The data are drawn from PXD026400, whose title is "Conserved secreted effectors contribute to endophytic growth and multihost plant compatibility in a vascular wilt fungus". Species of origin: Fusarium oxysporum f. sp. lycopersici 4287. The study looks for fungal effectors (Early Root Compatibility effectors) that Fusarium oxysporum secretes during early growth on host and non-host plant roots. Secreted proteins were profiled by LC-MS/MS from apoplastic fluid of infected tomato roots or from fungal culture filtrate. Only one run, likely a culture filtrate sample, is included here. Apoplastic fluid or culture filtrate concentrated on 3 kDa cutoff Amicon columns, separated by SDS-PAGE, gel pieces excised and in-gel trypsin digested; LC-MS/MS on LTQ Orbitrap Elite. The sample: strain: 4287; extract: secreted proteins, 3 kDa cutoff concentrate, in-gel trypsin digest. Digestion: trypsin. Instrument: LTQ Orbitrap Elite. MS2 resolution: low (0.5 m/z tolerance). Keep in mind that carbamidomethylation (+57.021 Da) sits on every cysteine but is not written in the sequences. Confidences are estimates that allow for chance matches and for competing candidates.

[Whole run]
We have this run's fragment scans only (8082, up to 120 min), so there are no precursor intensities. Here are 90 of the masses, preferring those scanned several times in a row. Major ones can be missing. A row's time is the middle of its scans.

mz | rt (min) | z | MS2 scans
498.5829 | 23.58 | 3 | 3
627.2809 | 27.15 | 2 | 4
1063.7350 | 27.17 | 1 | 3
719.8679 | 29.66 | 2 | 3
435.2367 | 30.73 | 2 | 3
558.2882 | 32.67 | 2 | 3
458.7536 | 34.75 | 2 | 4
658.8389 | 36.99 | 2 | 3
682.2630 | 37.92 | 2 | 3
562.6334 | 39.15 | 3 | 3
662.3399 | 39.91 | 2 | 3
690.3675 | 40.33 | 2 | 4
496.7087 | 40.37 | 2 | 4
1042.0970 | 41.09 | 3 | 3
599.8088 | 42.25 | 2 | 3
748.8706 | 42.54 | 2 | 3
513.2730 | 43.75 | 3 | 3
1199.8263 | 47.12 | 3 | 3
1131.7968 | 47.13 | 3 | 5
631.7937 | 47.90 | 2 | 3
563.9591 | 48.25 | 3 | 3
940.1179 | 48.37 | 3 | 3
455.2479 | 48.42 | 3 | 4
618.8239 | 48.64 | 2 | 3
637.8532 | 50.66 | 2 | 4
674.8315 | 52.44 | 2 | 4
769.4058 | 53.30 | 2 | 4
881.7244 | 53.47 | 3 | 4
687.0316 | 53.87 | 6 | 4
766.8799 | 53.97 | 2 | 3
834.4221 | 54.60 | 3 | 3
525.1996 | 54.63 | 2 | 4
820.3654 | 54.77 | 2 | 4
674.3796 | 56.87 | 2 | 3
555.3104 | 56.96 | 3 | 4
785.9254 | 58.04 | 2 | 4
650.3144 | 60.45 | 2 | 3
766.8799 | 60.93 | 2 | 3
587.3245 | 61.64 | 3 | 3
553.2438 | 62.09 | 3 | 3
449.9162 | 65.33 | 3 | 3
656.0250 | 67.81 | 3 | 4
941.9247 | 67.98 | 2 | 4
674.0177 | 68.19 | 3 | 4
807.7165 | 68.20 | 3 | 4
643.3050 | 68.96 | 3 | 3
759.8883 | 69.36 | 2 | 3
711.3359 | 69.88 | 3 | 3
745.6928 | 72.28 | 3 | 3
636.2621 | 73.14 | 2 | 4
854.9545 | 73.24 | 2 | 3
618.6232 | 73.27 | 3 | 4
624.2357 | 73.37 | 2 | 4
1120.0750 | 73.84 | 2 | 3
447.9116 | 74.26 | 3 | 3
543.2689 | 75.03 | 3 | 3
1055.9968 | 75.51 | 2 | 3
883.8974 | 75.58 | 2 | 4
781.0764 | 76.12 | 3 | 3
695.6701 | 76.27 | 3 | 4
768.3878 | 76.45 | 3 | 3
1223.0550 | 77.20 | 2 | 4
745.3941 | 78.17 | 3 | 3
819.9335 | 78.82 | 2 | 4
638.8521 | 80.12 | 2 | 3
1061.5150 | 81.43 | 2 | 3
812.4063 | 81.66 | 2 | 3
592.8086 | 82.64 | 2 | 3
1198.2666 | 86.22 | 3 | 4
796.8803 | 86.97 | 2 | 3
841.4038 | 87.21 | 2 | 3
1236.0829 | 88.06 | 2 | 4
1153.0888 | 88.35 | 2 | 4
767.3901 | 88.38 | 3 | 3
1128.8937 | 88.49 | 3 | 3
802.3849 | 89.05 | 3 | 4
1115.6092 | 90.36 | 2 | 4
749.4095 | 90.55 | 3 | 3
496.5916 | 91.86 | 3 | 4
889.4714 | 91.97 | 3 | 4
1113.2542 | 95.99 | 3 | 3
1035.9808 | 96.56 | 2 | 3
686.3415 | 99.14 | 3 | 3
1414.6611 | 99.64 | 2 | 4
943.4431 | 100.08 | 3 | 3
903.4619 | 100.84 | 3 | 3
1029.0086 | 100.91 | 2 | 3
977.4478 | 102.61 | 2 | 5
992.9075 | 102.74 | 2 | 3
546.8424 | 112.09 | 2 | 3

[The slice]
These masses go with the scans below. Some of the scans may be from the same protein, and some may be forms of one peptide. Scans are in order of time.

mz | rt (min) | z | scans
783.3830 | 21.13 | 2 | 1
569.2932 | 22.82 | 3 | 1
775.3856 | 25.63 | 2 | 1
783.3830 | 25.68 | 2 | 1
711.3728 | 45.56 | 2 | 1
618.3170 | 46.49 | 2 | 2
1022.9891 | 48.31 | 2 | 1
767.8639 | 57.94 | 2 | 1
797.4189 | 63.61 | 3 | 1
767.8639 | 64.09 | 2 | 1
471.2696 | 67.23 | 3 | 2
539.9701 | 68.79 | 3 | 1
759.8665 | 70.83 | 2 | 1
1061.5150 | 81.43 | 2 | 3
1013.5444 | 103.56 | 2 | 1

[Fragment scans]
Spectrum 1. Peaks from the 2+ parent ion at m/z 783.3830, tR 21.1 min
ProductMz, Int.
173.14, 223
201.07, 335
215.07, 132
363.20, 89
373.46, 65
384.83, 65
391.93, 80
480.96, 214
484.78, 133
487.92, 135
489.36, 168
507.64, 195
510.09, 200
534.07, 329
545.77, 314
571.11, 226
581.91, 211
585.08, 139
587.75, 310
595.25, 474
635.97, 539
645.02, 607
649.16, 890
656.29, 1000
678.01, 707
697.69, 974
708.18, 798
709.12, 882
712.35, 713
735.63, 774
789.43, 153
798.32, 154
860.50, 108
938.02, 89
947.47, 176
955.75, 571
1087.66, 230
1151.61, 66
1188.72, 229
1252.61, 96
Ions assigned: {"b2": 201.07, "a2": 173.14, "y9": 947.47, "y7": 789.43, "y8": 860.50, "y12": 1252.61, "y3": 363.20, "y11": 1151.61}
Best hit: TVITGM[Oxidation]SATSTHSTR
Conf.: 0.90
From: Pyrroloquinoline quinone-dependent pyranose dehydrogenase beta-propeller domain-containing protein (FOXG_13063, A0A0J9VTP9)

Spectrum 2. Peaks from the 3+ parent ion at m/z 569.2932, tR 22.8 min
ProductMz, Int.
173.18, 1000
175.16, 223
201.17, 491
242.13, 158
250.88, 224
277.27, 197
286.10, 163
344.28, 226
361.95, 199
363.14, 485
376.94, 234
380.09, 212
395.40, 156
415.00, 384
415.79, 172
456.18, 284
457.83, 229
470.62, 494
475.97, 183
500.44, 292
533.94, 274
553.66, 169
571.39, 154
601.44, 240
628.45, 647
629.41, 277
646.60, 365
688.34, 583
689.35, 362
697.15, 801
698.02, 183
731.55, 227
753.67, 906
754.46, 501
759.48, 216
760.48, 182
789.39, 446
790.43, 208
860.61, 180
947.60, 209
Against scan 1, the neutral mass is about 140.11 Da heavier. Recurring here: that scan's y3, y7, y8 and y9.
Ions assigned: {"b6": 628.45, "y6": 688.34, "y3": 363.14, "y7": 789.39, "b8-18^2": 415.00, "y4": 500.44, "b6+i": 629.41, "y5": 601.44, "a7": 731.55, "y4^2": 250.88, "y1": 175.16, "b7": 759.48, "y9": 947.60, "y7+i": 790.43, "y8": 860.61, "b11^2": 553.66, "b5^2": 286.10, "y7^2": 395.40, "b5": 571.39}
Best hit: RTVITGMSATSTHSTR
Conf.: 0.99
From: Pyrroloquinoline quinone-dependent pyranose dehydrogenase beta-propeller domain-containing protein (FOXG_13063, A0A0J9VTP9)

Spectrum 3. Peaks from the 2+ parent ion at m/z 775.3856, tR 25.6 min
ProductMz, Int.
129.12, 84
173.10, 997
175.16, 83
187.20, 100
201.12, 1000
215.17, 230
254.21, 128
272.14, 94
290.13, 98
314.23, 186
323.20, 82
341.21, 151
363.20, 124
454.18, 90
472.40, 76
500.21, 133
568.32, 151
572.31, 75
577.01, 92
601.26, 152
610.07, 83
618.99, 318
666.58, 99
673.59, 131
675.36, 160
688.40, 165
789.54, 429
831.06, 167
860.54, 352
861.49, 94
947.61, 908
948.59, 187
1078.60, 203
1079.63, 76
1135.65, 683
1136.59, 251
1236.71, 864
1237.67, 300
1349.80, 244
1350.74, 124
Compared with scan 1, the neutral mass is about 15.99 Da lighter. Recurring here: that scan's b2, y3, y7, y8 and y9. Shifted by that mass: scan 1's y11 to 1135.65, y12 to 1236.71.
Ions assigned: {"b2": 201.12, "a2": 173.10, "y9": 947.61, "y12": 1236.71, "y11": 1135.65, "y7": 789.54, "y8": 860.54, "y12^2": 618.99, "y12+i": 1237.67, "y11+i": 1136.59, "y13": 1349.80, "y10": 1078.60, "y9+i": 948.59, "b3": 314.23, "y6": 688.40, "y13^2": 675.36, "y5": 601.26, "y11^2": 568.32, "y4": 500.21, "y3": 363.20, "y13+i": 1350.74, "y13-18^2": 666.58, "y8+i": 861.49, "b5-18": 454.18, "y12-18^2": 610.07, "y1": 175.16, "b5": 472.40, "y10+i": 1079.63}
Best hit: TVITGMSATSTHSTR
Conf.: 0.99
From: Pyrroloquinoline quinone-dependent pyranose dehydrogenase beta-propeller domain-containing protein (FOXG_13063, A0A0J9VTP9)

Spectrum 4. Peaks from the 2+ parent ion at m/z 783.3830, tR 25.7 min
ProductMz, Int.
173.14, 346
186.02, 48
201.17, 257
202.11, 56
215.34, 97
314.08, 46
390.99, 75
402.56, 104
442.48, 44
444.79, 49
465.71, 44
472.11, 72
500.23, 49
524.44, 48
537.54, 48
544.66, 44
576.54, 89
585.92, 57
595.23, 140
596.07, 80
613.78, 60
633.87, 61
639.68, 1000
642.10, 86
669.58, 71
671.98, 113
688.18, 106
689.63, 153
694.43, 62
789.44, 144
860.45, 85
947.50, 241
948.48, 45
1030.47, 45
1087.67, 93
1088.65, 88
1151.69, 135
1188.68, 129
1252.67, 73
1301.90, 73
The same precursor as scan 1, but 5 min later. The peaks in common include that scan's b2, y7, y8, y9, y11 and y12.
Ions assigned: {"a2": 173.14, "b2": 201.17, "y9": 947.50, "y7": 789.44, "y11": 1151.69, "y11^2": 576.54, "y8": 860.45, "y12": 1252.67, "y4": 500.23}
Best hit: TVITGM[Oxidation]SATSTHSTR
Conf.: 0.99
From: Pyrroloquinoline quinone-dependent pyranose dehydrogenase beta-propeller domain-containing protein (FOXG_13063, A0A0J9VTP9)

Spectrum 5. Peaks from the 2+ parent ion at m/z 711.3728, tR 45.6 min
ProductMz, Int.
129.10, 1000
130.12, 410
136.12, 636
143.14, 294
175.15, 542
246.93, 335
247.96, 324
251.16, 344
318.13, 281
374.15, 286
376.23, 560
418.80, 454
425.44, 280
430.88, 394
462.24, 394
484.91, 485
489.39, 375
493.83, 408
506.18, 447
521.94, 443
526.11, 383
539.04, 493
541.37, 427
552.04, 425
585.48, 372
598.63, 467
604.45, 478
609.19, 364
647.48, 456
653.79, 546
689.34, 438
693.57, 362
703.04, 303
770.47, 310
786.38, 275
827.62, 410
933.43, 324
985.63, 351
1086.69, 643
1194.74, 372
Ions assigned: {"y11": 1086.69, "y3": 376.23, "y1": 175.15, "y8": 827.62, "y4": 489.39, "y10": 985.63, "b10": 933.43, "y7": 770.47, "b3-18": 318.13}
Best hit: YTATGTGPALLSNR
Conf.: 0.99
From: Reducing polyketide synthase FUB1 (FUB1, A0A0D2YG10)

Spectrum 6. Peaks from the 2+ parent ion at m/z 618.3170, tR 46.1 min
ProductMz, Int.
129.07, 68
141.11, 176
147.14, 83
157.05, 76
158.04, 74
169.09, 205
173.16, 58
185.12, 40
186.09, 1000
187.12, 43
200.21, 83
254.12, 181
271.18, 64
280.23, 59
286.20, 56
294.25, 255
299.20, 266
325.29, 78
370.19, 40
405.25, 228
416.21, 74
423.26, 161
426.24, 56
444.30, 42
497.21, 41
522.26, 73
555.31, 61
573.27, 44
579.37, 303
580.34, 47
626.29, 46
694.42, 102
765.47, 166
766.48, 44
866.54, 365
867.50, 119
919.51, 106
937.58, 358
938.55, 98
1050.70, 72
Ions assigned: {"b2": 186.09, "y8": 866.54, "y9": 937.58, "y5": 579.37, "b3": 299.20, "y2": 294.25, "y3-18": 405.25, "b2-17": 169.09, "y7": 765.47, "y3": 423.26, "y8+i": 867.50, "y9-18": 919.51, "y6": 694.42, "y9+i": 938.55, "y1": 147.14, "y4": 522.26, "y10": 1050.70, "y1-18": 129.07, "a3": 271.18, "y5+i": 580.34, "y7+i": 766.48, "b4": 370.19}
Best hit: ANIATADGVEFK
Conf.: 0.99
From: Pyrroloquinoline quinone-dependent pyranose dehydrogenase beta-propeller domain-containing protein (FOXG_13063, A0A0J9VTP9)

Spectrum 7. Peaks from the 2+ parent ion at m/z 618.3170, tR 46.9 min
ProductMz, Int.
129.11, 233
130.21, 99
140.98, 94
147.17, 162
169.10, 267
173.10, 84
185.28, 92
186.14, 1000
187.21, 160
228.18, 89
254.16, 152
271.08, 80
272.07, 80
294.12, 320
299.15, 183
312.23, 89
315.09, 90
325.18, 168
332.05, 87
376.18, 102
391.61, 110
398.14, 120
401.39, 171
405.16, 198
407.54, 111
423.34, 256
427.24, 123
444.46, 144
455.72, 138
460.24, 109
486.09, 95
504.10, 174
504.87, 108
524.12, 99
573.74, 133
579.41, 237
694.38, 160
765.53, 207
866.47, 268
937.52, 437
Same precursor as scan 6. The peaks in common include scan 6's y1, y2, y3, y5, y6, y7, y8 and y9.
Ions assigned: {"b2": 186.14, "y9": 937.52, "y2": 294.12, "y8": 866.47, "b2-17": 169.10, "y3": 423.34, "y5": 579.41, "y1-18": 129.11, "y7": 765.53, "b3": 299.15, "y1": 147.17, "y6": 694.38, "a3": 271.08}
Best hit: ANIATADGVEFK
Conf.: 0.99
From: Pyrroloquinoline quinone-dependent pyranose dehydrogenase beta-propeller domain-containing protein (FOXG_13063, A0A0J9VTP9)

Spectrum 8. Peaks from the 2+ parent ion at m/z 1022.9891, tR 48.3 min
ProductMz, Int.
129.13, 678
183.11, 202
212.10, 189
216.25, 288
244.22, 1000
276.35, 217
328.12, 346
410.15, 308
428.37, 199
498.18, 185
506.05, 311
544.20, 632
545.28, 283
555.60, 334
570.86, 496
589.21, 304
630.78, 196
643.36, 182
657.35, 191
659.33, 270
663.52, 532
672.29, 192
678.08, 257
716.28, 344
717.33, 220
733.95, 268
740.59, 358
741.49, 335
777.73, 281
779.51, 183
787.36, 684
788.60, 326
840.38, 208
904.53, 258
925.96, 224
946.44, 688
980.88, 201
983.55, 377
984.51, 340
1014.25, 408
Ions assigned: {"y2": 244.22, "y7": 787.36, "y1-18": 129.13, "precursor-18^2": 1014.25, "y9": 983.55, "b2-18": 183.11, "b4": 428.37, "b6-18 or y6-18": 672.29}
Best hit: LSKVDFADGEPVPESDDPK
Conf.: 0.75
From: Pyrroloquinoline quinone-dependent pyranose dehydrogenase beta-propeller domain-containing protein (FOXG_13063, A0A0J9VTP9), if the peptide is right

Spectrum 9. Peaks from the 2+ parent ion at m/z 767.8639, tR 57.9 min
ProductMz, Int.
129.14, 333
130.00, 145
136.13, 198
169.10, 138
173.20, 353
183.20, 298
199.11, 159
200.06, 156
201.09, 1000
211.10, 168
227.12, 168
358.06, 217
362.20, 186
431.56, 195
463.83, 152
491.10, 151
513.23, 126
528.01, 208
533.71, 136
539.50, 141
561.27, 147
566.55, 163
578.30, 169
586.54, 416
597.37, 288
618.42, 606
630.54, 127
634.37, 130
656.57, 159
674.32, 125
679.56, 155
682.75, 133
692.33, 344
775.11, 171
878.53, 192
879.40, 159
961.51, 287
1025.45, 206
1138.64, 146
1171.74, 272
Ions assigned: {"b2": 201.09, "y10^2": 618.42, "a2": 173.20, "y6": 692.33, "y1-18": 129.14, "b2-18": 183.20, "y8": 1025.45, "y7": 878.53, "y3": 362.20, "y5": 578.30, "y5-17": 561.27, "y9": 1138.64, "y8^2": 513.23, "y6-18": 674.32}
Best hit: AEVPLM[Oxidation]WNTDNTK
Conf.: 0.99
From: Pyrroloquinoline quinone-dependent pyranose dehydrogenase beta-propeller domain-containing protein (FOXG_13063, A0A0J9VTP9)

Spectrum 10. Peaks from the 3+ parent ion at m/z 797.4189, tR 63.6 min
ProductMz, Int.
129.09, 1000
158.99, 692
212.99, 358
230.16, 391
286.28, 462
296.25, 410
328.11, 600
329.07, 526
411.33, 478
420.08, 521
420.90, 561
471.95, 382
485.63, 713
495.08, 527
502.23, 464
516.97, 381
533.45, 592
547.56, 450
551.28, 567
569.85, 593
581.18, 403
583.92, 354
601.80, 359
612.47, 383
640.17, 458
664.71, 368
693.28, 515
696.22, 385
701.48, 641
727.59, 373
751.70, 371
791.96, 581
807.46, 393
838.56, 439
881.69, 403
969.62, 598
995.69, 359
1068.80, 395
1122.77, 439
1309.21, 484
Ions assigned: {"y1-18": 129.09, "b2": 158.99, "y7": 701.48, "b10": 969.62, "y5": 502.23, "y18^3": 640.17, "y8": 838.56, "b22^2": 1122.77, "b3": 230.16}
Best hit: SAASRPEAQALLDELHAQGVQAK
Conf.: 0.90
From: Reducing polyketide synthase FUB1 (FUB1, A0A0D2YG10)

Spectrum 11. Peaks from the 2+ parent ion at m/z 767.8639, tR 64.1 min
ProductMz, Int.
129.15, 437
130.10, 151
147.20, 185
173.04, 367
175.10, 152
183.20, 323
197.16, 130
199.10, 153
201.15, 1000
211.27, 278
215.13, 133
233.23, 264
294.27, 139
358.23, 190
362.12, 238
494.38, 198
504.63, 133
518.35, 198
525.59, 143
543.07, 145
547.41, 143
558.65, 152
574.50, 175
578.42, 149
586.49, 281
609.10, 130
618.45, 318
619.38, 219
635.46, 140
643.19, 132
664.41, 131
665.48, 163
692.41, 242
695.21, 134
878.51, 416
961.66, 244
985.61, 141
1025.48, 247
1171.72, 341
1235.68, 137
The same precursor as scan 9, but 6 min later. The peaks in common include scan 9's b2, y3, y5, y6, y7, y8 and y10^2.
Ions assigned: {"b2": 201.15, "y1-18": 129.15, "y7": 878.51, "a2": 173.04, "b2-18": 183.20, "y10^2": 618.45, "y8": 1025.48, "y6": 692.41, "y3": 362.12, "y1": 147.20, "y5": 578.42, "y10": 1235.68}
Best hit: AEVPLM[Oxidation]WNTDNTK
Conf.: 0.99
From: Pyrroloquinoline quinone-dependent pyranose dehydrogenase beta-propeller domain-containing protein (FOXG_13063, A0A0J9VTP9)

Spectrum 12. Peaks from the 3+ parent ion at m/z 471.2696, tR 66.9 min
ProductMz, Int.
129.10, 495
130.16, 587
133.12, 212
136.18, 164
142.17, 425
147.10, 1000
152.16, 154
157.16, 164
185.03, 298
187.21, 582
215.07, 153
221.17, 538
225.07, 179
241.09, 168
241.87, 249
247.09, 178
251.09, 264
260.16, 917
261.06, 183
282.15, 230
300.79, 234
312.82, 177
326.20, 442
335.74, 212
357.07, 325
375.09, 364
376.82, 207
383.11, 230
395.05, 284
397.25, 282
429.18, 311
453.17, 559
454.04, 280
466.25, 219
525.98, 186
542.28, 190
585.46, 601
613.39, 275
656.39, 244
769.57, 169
Ions assigned: {"y1": 147.10, "y2": 260.16, "y5": 585.46, "a2": 187.21, "y1-18": 129.10, "y3": 375.09, "y6": 656.39, "y10^2": 525.98, "y7": 769.57, "b2": 215.07}
Best hit: ITFGSHLAPLDIK
Conf.: 0.99
From: Pyrroloquinoline quinone-dependent pyranose dehydrogenase beta-propeller domain-containing protein (FOXG_13063, A0A0J9VTP9)

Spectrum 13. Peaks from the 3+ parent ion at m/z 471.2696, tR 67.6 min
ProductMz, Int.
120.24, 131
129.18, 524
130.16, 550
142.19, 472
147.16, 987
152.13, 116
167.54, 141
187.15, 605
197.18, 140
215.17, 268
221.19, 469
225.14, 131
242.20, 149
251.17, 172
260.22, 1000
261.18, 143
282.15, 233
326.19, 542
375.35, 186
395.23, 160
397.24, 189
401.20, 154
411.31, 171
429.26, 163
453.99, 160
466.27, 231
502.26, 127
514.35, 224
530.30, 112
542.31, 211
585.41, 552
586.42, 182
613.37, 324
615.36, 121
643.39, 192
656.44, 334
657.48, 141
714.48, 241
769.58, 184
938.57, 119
Same precursor as scan 12. Recurring here: that scan's b2, y1, y2, y3, y5, y6 and y7.
Ions assigned: {"y2": 260.22, "y1": 147.16, "a2": 187.15, "y5": 585.41, "y1-17": 130.16, "y1-18": 129.18, "y6": 656.44, "b2": 215.17, "b6": 643.39, "y3": 375.35, "y7": 769.58, "y5+i": 586.42, "y8^2 or b9-18^2": 453.99, "b4-18": 401.20, "y2-18": 242.20, "y6+i": 657.48, "b2-18": 197.18, "immonium F": 120.24}
Best hit: ITFGSHLAPLDIK
Conf.: 0.99
From: Pyrroloquinoline quinone-dependent pyranose dehydrogenase beta-propeller domain-containing protein (FOXG_13063, A0A0J9VTP9)

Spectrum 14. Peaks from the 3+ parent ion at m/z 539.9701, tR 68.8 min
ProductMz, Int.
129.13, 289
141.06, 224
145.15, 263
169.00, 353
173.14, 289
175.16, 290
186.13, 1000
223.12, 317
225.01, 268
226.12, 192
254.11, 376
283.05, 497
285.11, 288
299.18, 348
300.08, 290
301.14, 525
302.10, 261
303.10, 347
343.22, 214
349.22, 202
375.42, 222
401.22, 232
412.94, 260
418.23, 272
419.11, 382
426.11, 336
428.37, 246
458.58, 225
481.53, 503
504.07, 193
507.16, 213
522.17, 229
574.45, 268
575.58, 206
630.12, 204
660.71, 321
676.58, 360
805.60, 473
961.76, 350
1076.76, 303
Compared with scan 6, the neutral mass is about 382.27 Da heavier. Shared peaks include scan 6's b2 and b3. Moved by the same mass: scan 6's y2 to 676.58 (y5 here), y3 to 805.60 (y6 here), y5 to 961.76 (y8 here), y6 to 1076.76 (y9 here).
Ions assigned: {"b2": 186.13, "y8^2": 481.53, "y6": 805.60, "y5": 676.58, "y8": 961.76, "b3": 299.18, "y12^2": 660.71, "y9": 1076.76, "y1": 175.16, "y10^2": 574.45, "y3": 401.22}
Best hit: ANIATADGVEFKLLR
Conf.: 0.99
From: Pyrroloquinoline quinone-dependent pyranose dehydrogenase beta-propeller domain-containing protein (FOXG_13063, A0A0J9VTP9)

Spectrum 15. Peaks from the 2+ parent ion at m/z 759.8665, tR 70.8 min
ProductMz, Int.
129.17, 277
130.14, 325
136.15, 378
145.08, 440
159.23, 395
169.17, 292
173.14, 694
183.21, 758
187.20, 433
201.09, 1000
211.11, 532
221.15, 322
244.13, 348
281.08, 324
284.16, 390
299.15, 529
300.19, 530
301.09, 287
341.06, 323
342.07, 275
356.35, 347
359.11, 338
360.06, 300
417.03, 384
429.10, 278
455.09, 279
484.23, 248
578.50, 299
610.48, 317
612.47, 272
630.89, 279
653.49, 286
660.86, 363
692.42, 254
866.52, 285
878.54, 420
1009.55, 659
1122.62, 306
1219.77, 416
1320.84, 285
Against scan 9, this peptide measures about 15.99 Da lighter. The peaks in common include that scan's b2, y5, y6 and y7. Moved by the same mass, divided by the ion's charge: that scan's y8 to 1009.55, y9 to 1122.62, y10^2 to 610.48.
Ions assigned: {"b2": 201.09, "b2-18": 183.21, "a2": 173.14, "y8": 1009.55, "b3": 300.19, "y7": 878.54, "y10": 1219.77, "immonium W": 159.23, "y10^2": 610.48, "y9": 1122.62, "y5": 578.50, "y1-18": 129.17, "y6": 692.42}
Best hit: AEVPLMWNTDNTK
Conf.: 0.99
From: Pyrroloquinoline quinone-dependent pyranose dehydrogenase beta-propeller domain-containing protein (FOXG_13063, A0A0J9VTP9)

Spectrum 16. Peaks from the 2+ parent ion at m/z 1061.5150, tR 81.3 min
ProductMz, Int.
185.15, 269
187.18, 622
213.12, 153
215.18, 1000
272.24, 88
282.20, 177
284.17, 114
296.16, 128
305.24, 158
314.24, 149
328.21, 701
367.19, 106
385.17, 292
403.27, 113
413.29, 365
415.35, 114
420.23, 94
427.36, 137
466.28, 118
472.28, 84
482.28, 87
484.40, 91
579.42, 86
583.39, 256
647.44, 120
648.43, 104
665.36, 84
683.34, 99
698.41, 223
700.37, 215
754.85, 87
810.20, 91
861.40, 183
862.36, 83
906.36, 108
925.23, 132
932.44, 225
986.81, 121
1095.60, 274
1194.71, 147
Ions assigned: {"b2": 215.18, "b3": 328.21, "a2": 187.18, "y9": 1095.60, "y5": 583.39, "y8": 932.44, "y6": 698.41, "y7": 861.40, "y3": 305.24, "y10": 1194.71, "b4": 427.36, "y4-17": 403.27, "y4": 420.23, "y7+i": 862.36}
Best hit: TILVSTPSEVYAYDYDASK
Conf.: 0.99
From: Pyrroloquinoline quinone-dependent pyranose dehydrogenase beta-propeller domain-containing protein (FOXG_13063, A0A0J9VTP9)

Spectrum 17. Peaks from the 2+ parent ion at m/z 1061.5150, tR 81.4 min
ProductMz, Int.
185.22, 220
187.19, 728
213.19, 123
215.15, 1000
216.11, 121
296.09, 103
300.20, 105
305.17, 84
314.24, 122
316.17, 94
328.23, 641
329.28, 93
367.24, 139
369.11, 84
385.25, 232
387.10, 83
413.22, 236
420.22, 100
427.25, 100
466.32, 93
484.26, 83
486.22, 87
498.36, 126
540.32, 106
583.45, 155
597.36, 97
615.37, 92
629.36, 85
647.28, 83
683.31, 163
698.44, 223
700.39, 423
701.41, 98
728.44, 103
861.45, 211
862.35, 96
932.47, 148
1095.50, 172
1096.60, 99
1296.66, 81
Same precursor as scan 16 and at about the same time. Shared peaks include that scan's b3, b4, y3, y4, y6, y7, y8 and y9.
Ions assigned: {"b2": 215.15, "a2": 187.19, "b3": 328.23, "y6": 698.44, "y7": 861.45, "y9": 1095.50, "y8": 932.47, "a3": 300.20, "b4": 427.25, "y4": 420.22, "y9+i": 1096.60, "b6-18": 597.36, "y7+i": 862.35, "b6": 615.37, "y3": 305.17}
Best hit: TILVSTPSEVYAYDYDASK
Conf.: 0.99
From: Pyrroloquinoline quinone-dependent pyranose dehydrogenase beta-propeller domain-containing protein (FOXG_13063, A0A0J9VTP9)

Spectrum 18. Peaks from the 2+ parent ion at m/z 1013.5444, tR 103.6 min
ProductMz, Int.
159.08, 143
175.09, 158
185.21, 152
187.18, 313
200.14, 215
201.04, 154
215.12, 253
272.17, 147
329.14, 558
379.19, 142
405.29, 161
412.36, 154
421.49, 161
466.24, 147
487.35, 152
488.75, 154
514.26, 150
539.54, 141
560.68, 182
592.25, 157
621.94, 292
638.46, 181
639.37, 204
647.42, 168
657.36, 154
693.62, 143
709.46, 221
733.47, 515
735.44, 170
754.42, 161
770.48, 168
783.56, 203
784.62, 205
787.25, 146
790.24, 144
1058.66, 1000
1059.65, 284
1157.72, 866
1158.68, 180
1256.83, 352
Ions assigned: {"y9": 1058.66, "y10": 1157.72, "b3": 329.14, "y6": 733.47, "y11": 1256.83, "a2": 187.18, "y9+i": 1059.65, "b2": 215.12, "b7-18": 639.37, "y10+i": 1158.68, "b8": 770.48, "y3": 405.29, "y1": 175.09, "b7": 657.36, "y4-17": 487.35}
Best hit: DVNIGSALVVPLDQTVETR
Conf.: 0.99
From: Reducing polyketide synthase FUB1 (FUB1, A0A0D2YG10)

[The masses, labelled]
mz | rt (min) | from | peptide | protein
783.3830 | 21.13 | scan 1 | TVITGM[Oxidation]SATSTHSTR | Pyrroloquinoline quinone-dependent pyranose dehydrogenase beta-propeller domain-containing protein (A0A0J9VTP9)
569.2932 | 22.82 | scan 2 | RTVITGMSATSTHSTR | Pyrroloquinoline quinone-dependent pyranose dehydrogenase beta-propeller domain-containing protein (A0A0J9VTP9)
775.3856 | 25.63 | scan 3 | TVITGMSATSTHSTR | Pyrroloquinoline quinone-dependent pyranose dehydrogenase beta-propeller domain-containing protein (A0A0J9VTP9)
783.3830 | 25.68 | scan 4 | TVITGM[Oxidation]SATSTHSTR | Pyrroloquinoline quinone-dependent pyranose dehydrogenase beta-propeller domain-containing protein (A0A0J9VTP9)
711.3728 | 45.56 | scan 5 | YTATGTGPALLSNR | FUB1
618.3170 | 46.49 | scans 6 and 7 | ANIATADGVEFK | Pyrroloquinoline quinone-dependent pyranose dehydrogenase beta-propeller domain-containing protein (A0A0J9VTP9)
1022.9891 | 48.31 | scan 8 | LSKVDFADGEPVPESDDPK (uncertain) | Pyrroloquinoline quinone-dependent pyranose dehydrogenase beta-propeller domain-containing protein (A0A0J9VTP9), if the peptide is right
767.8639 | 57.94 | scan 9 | AEVPLM[Oxidation]WNTDNTK | Pyrroloquinoline quinone-dependent pyranose dehydrogenase beta-propeller domain-containing protein (A0A0J9VTP9)
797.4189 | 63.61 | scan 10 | SAASRPEAQALLDELHAQGVQAK | FUB1
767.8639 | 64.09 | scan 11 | AEVPLM[Oxidation]WNTDNTK | Pyrroloquinoline quinone-dependent pyranose dehydrogenase beta-propeller domain-containing protein (A0A0J9VTP9)
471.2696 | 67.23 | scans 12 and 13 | ITFGSHLAPLDIK | Pyrroloquinoline quinone-dependent pyranose dehydrogenase beta-propeller domain-containing protein (A0A0J9VTP9)
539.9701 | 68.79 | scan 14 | ANIATADGVEFKLLR | Pyrroloquinoline quinone-dependent pyranose dehydrogenase beta-propeller domain-containing protein (A0A0J9VTP9)
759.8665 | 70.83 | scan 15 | AEVPLMWNTDNTK | Pyrroloquinoline quinone-dependent pyranose dehydrogenase beta-propeller domain-containing protein (A0A0J9VTP9)
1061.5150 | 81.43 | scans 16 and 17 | TILVSTPSEVYAYDYDASK | Pyrroloquinoline quinone-dependent pyranose dehydrogenase beta-propeller domain-containing protein (A0A0J9VTP9)
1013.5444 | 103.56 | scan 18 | DVNIGSALVVPLDQTVETR | FUB1

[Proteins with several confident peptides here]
- Scans 1, 2, 3, 4, 6, 7, 9, 11, 12, 13, 14, 15, 16 and 17: 7 peptides of Pyrroloquinoline quinone-dependent pyranose dehydrogenase beta-propeller domain-containing protein (FOXG_13063, A0A0J9VTP9). These scans cover residues 29-43, 109-127, 134-149, 324-336 and 380-392 of its 427 residues. Scan 8 may belong here too.
- Scans 5, 10 and 18: 3 peptides of Reducing polyketide synthase FUB1 (FUB1, A0A0D2YG10). These scans cover residues 199-212, 1063-1081 and 2083-2105 of its 2410 residues.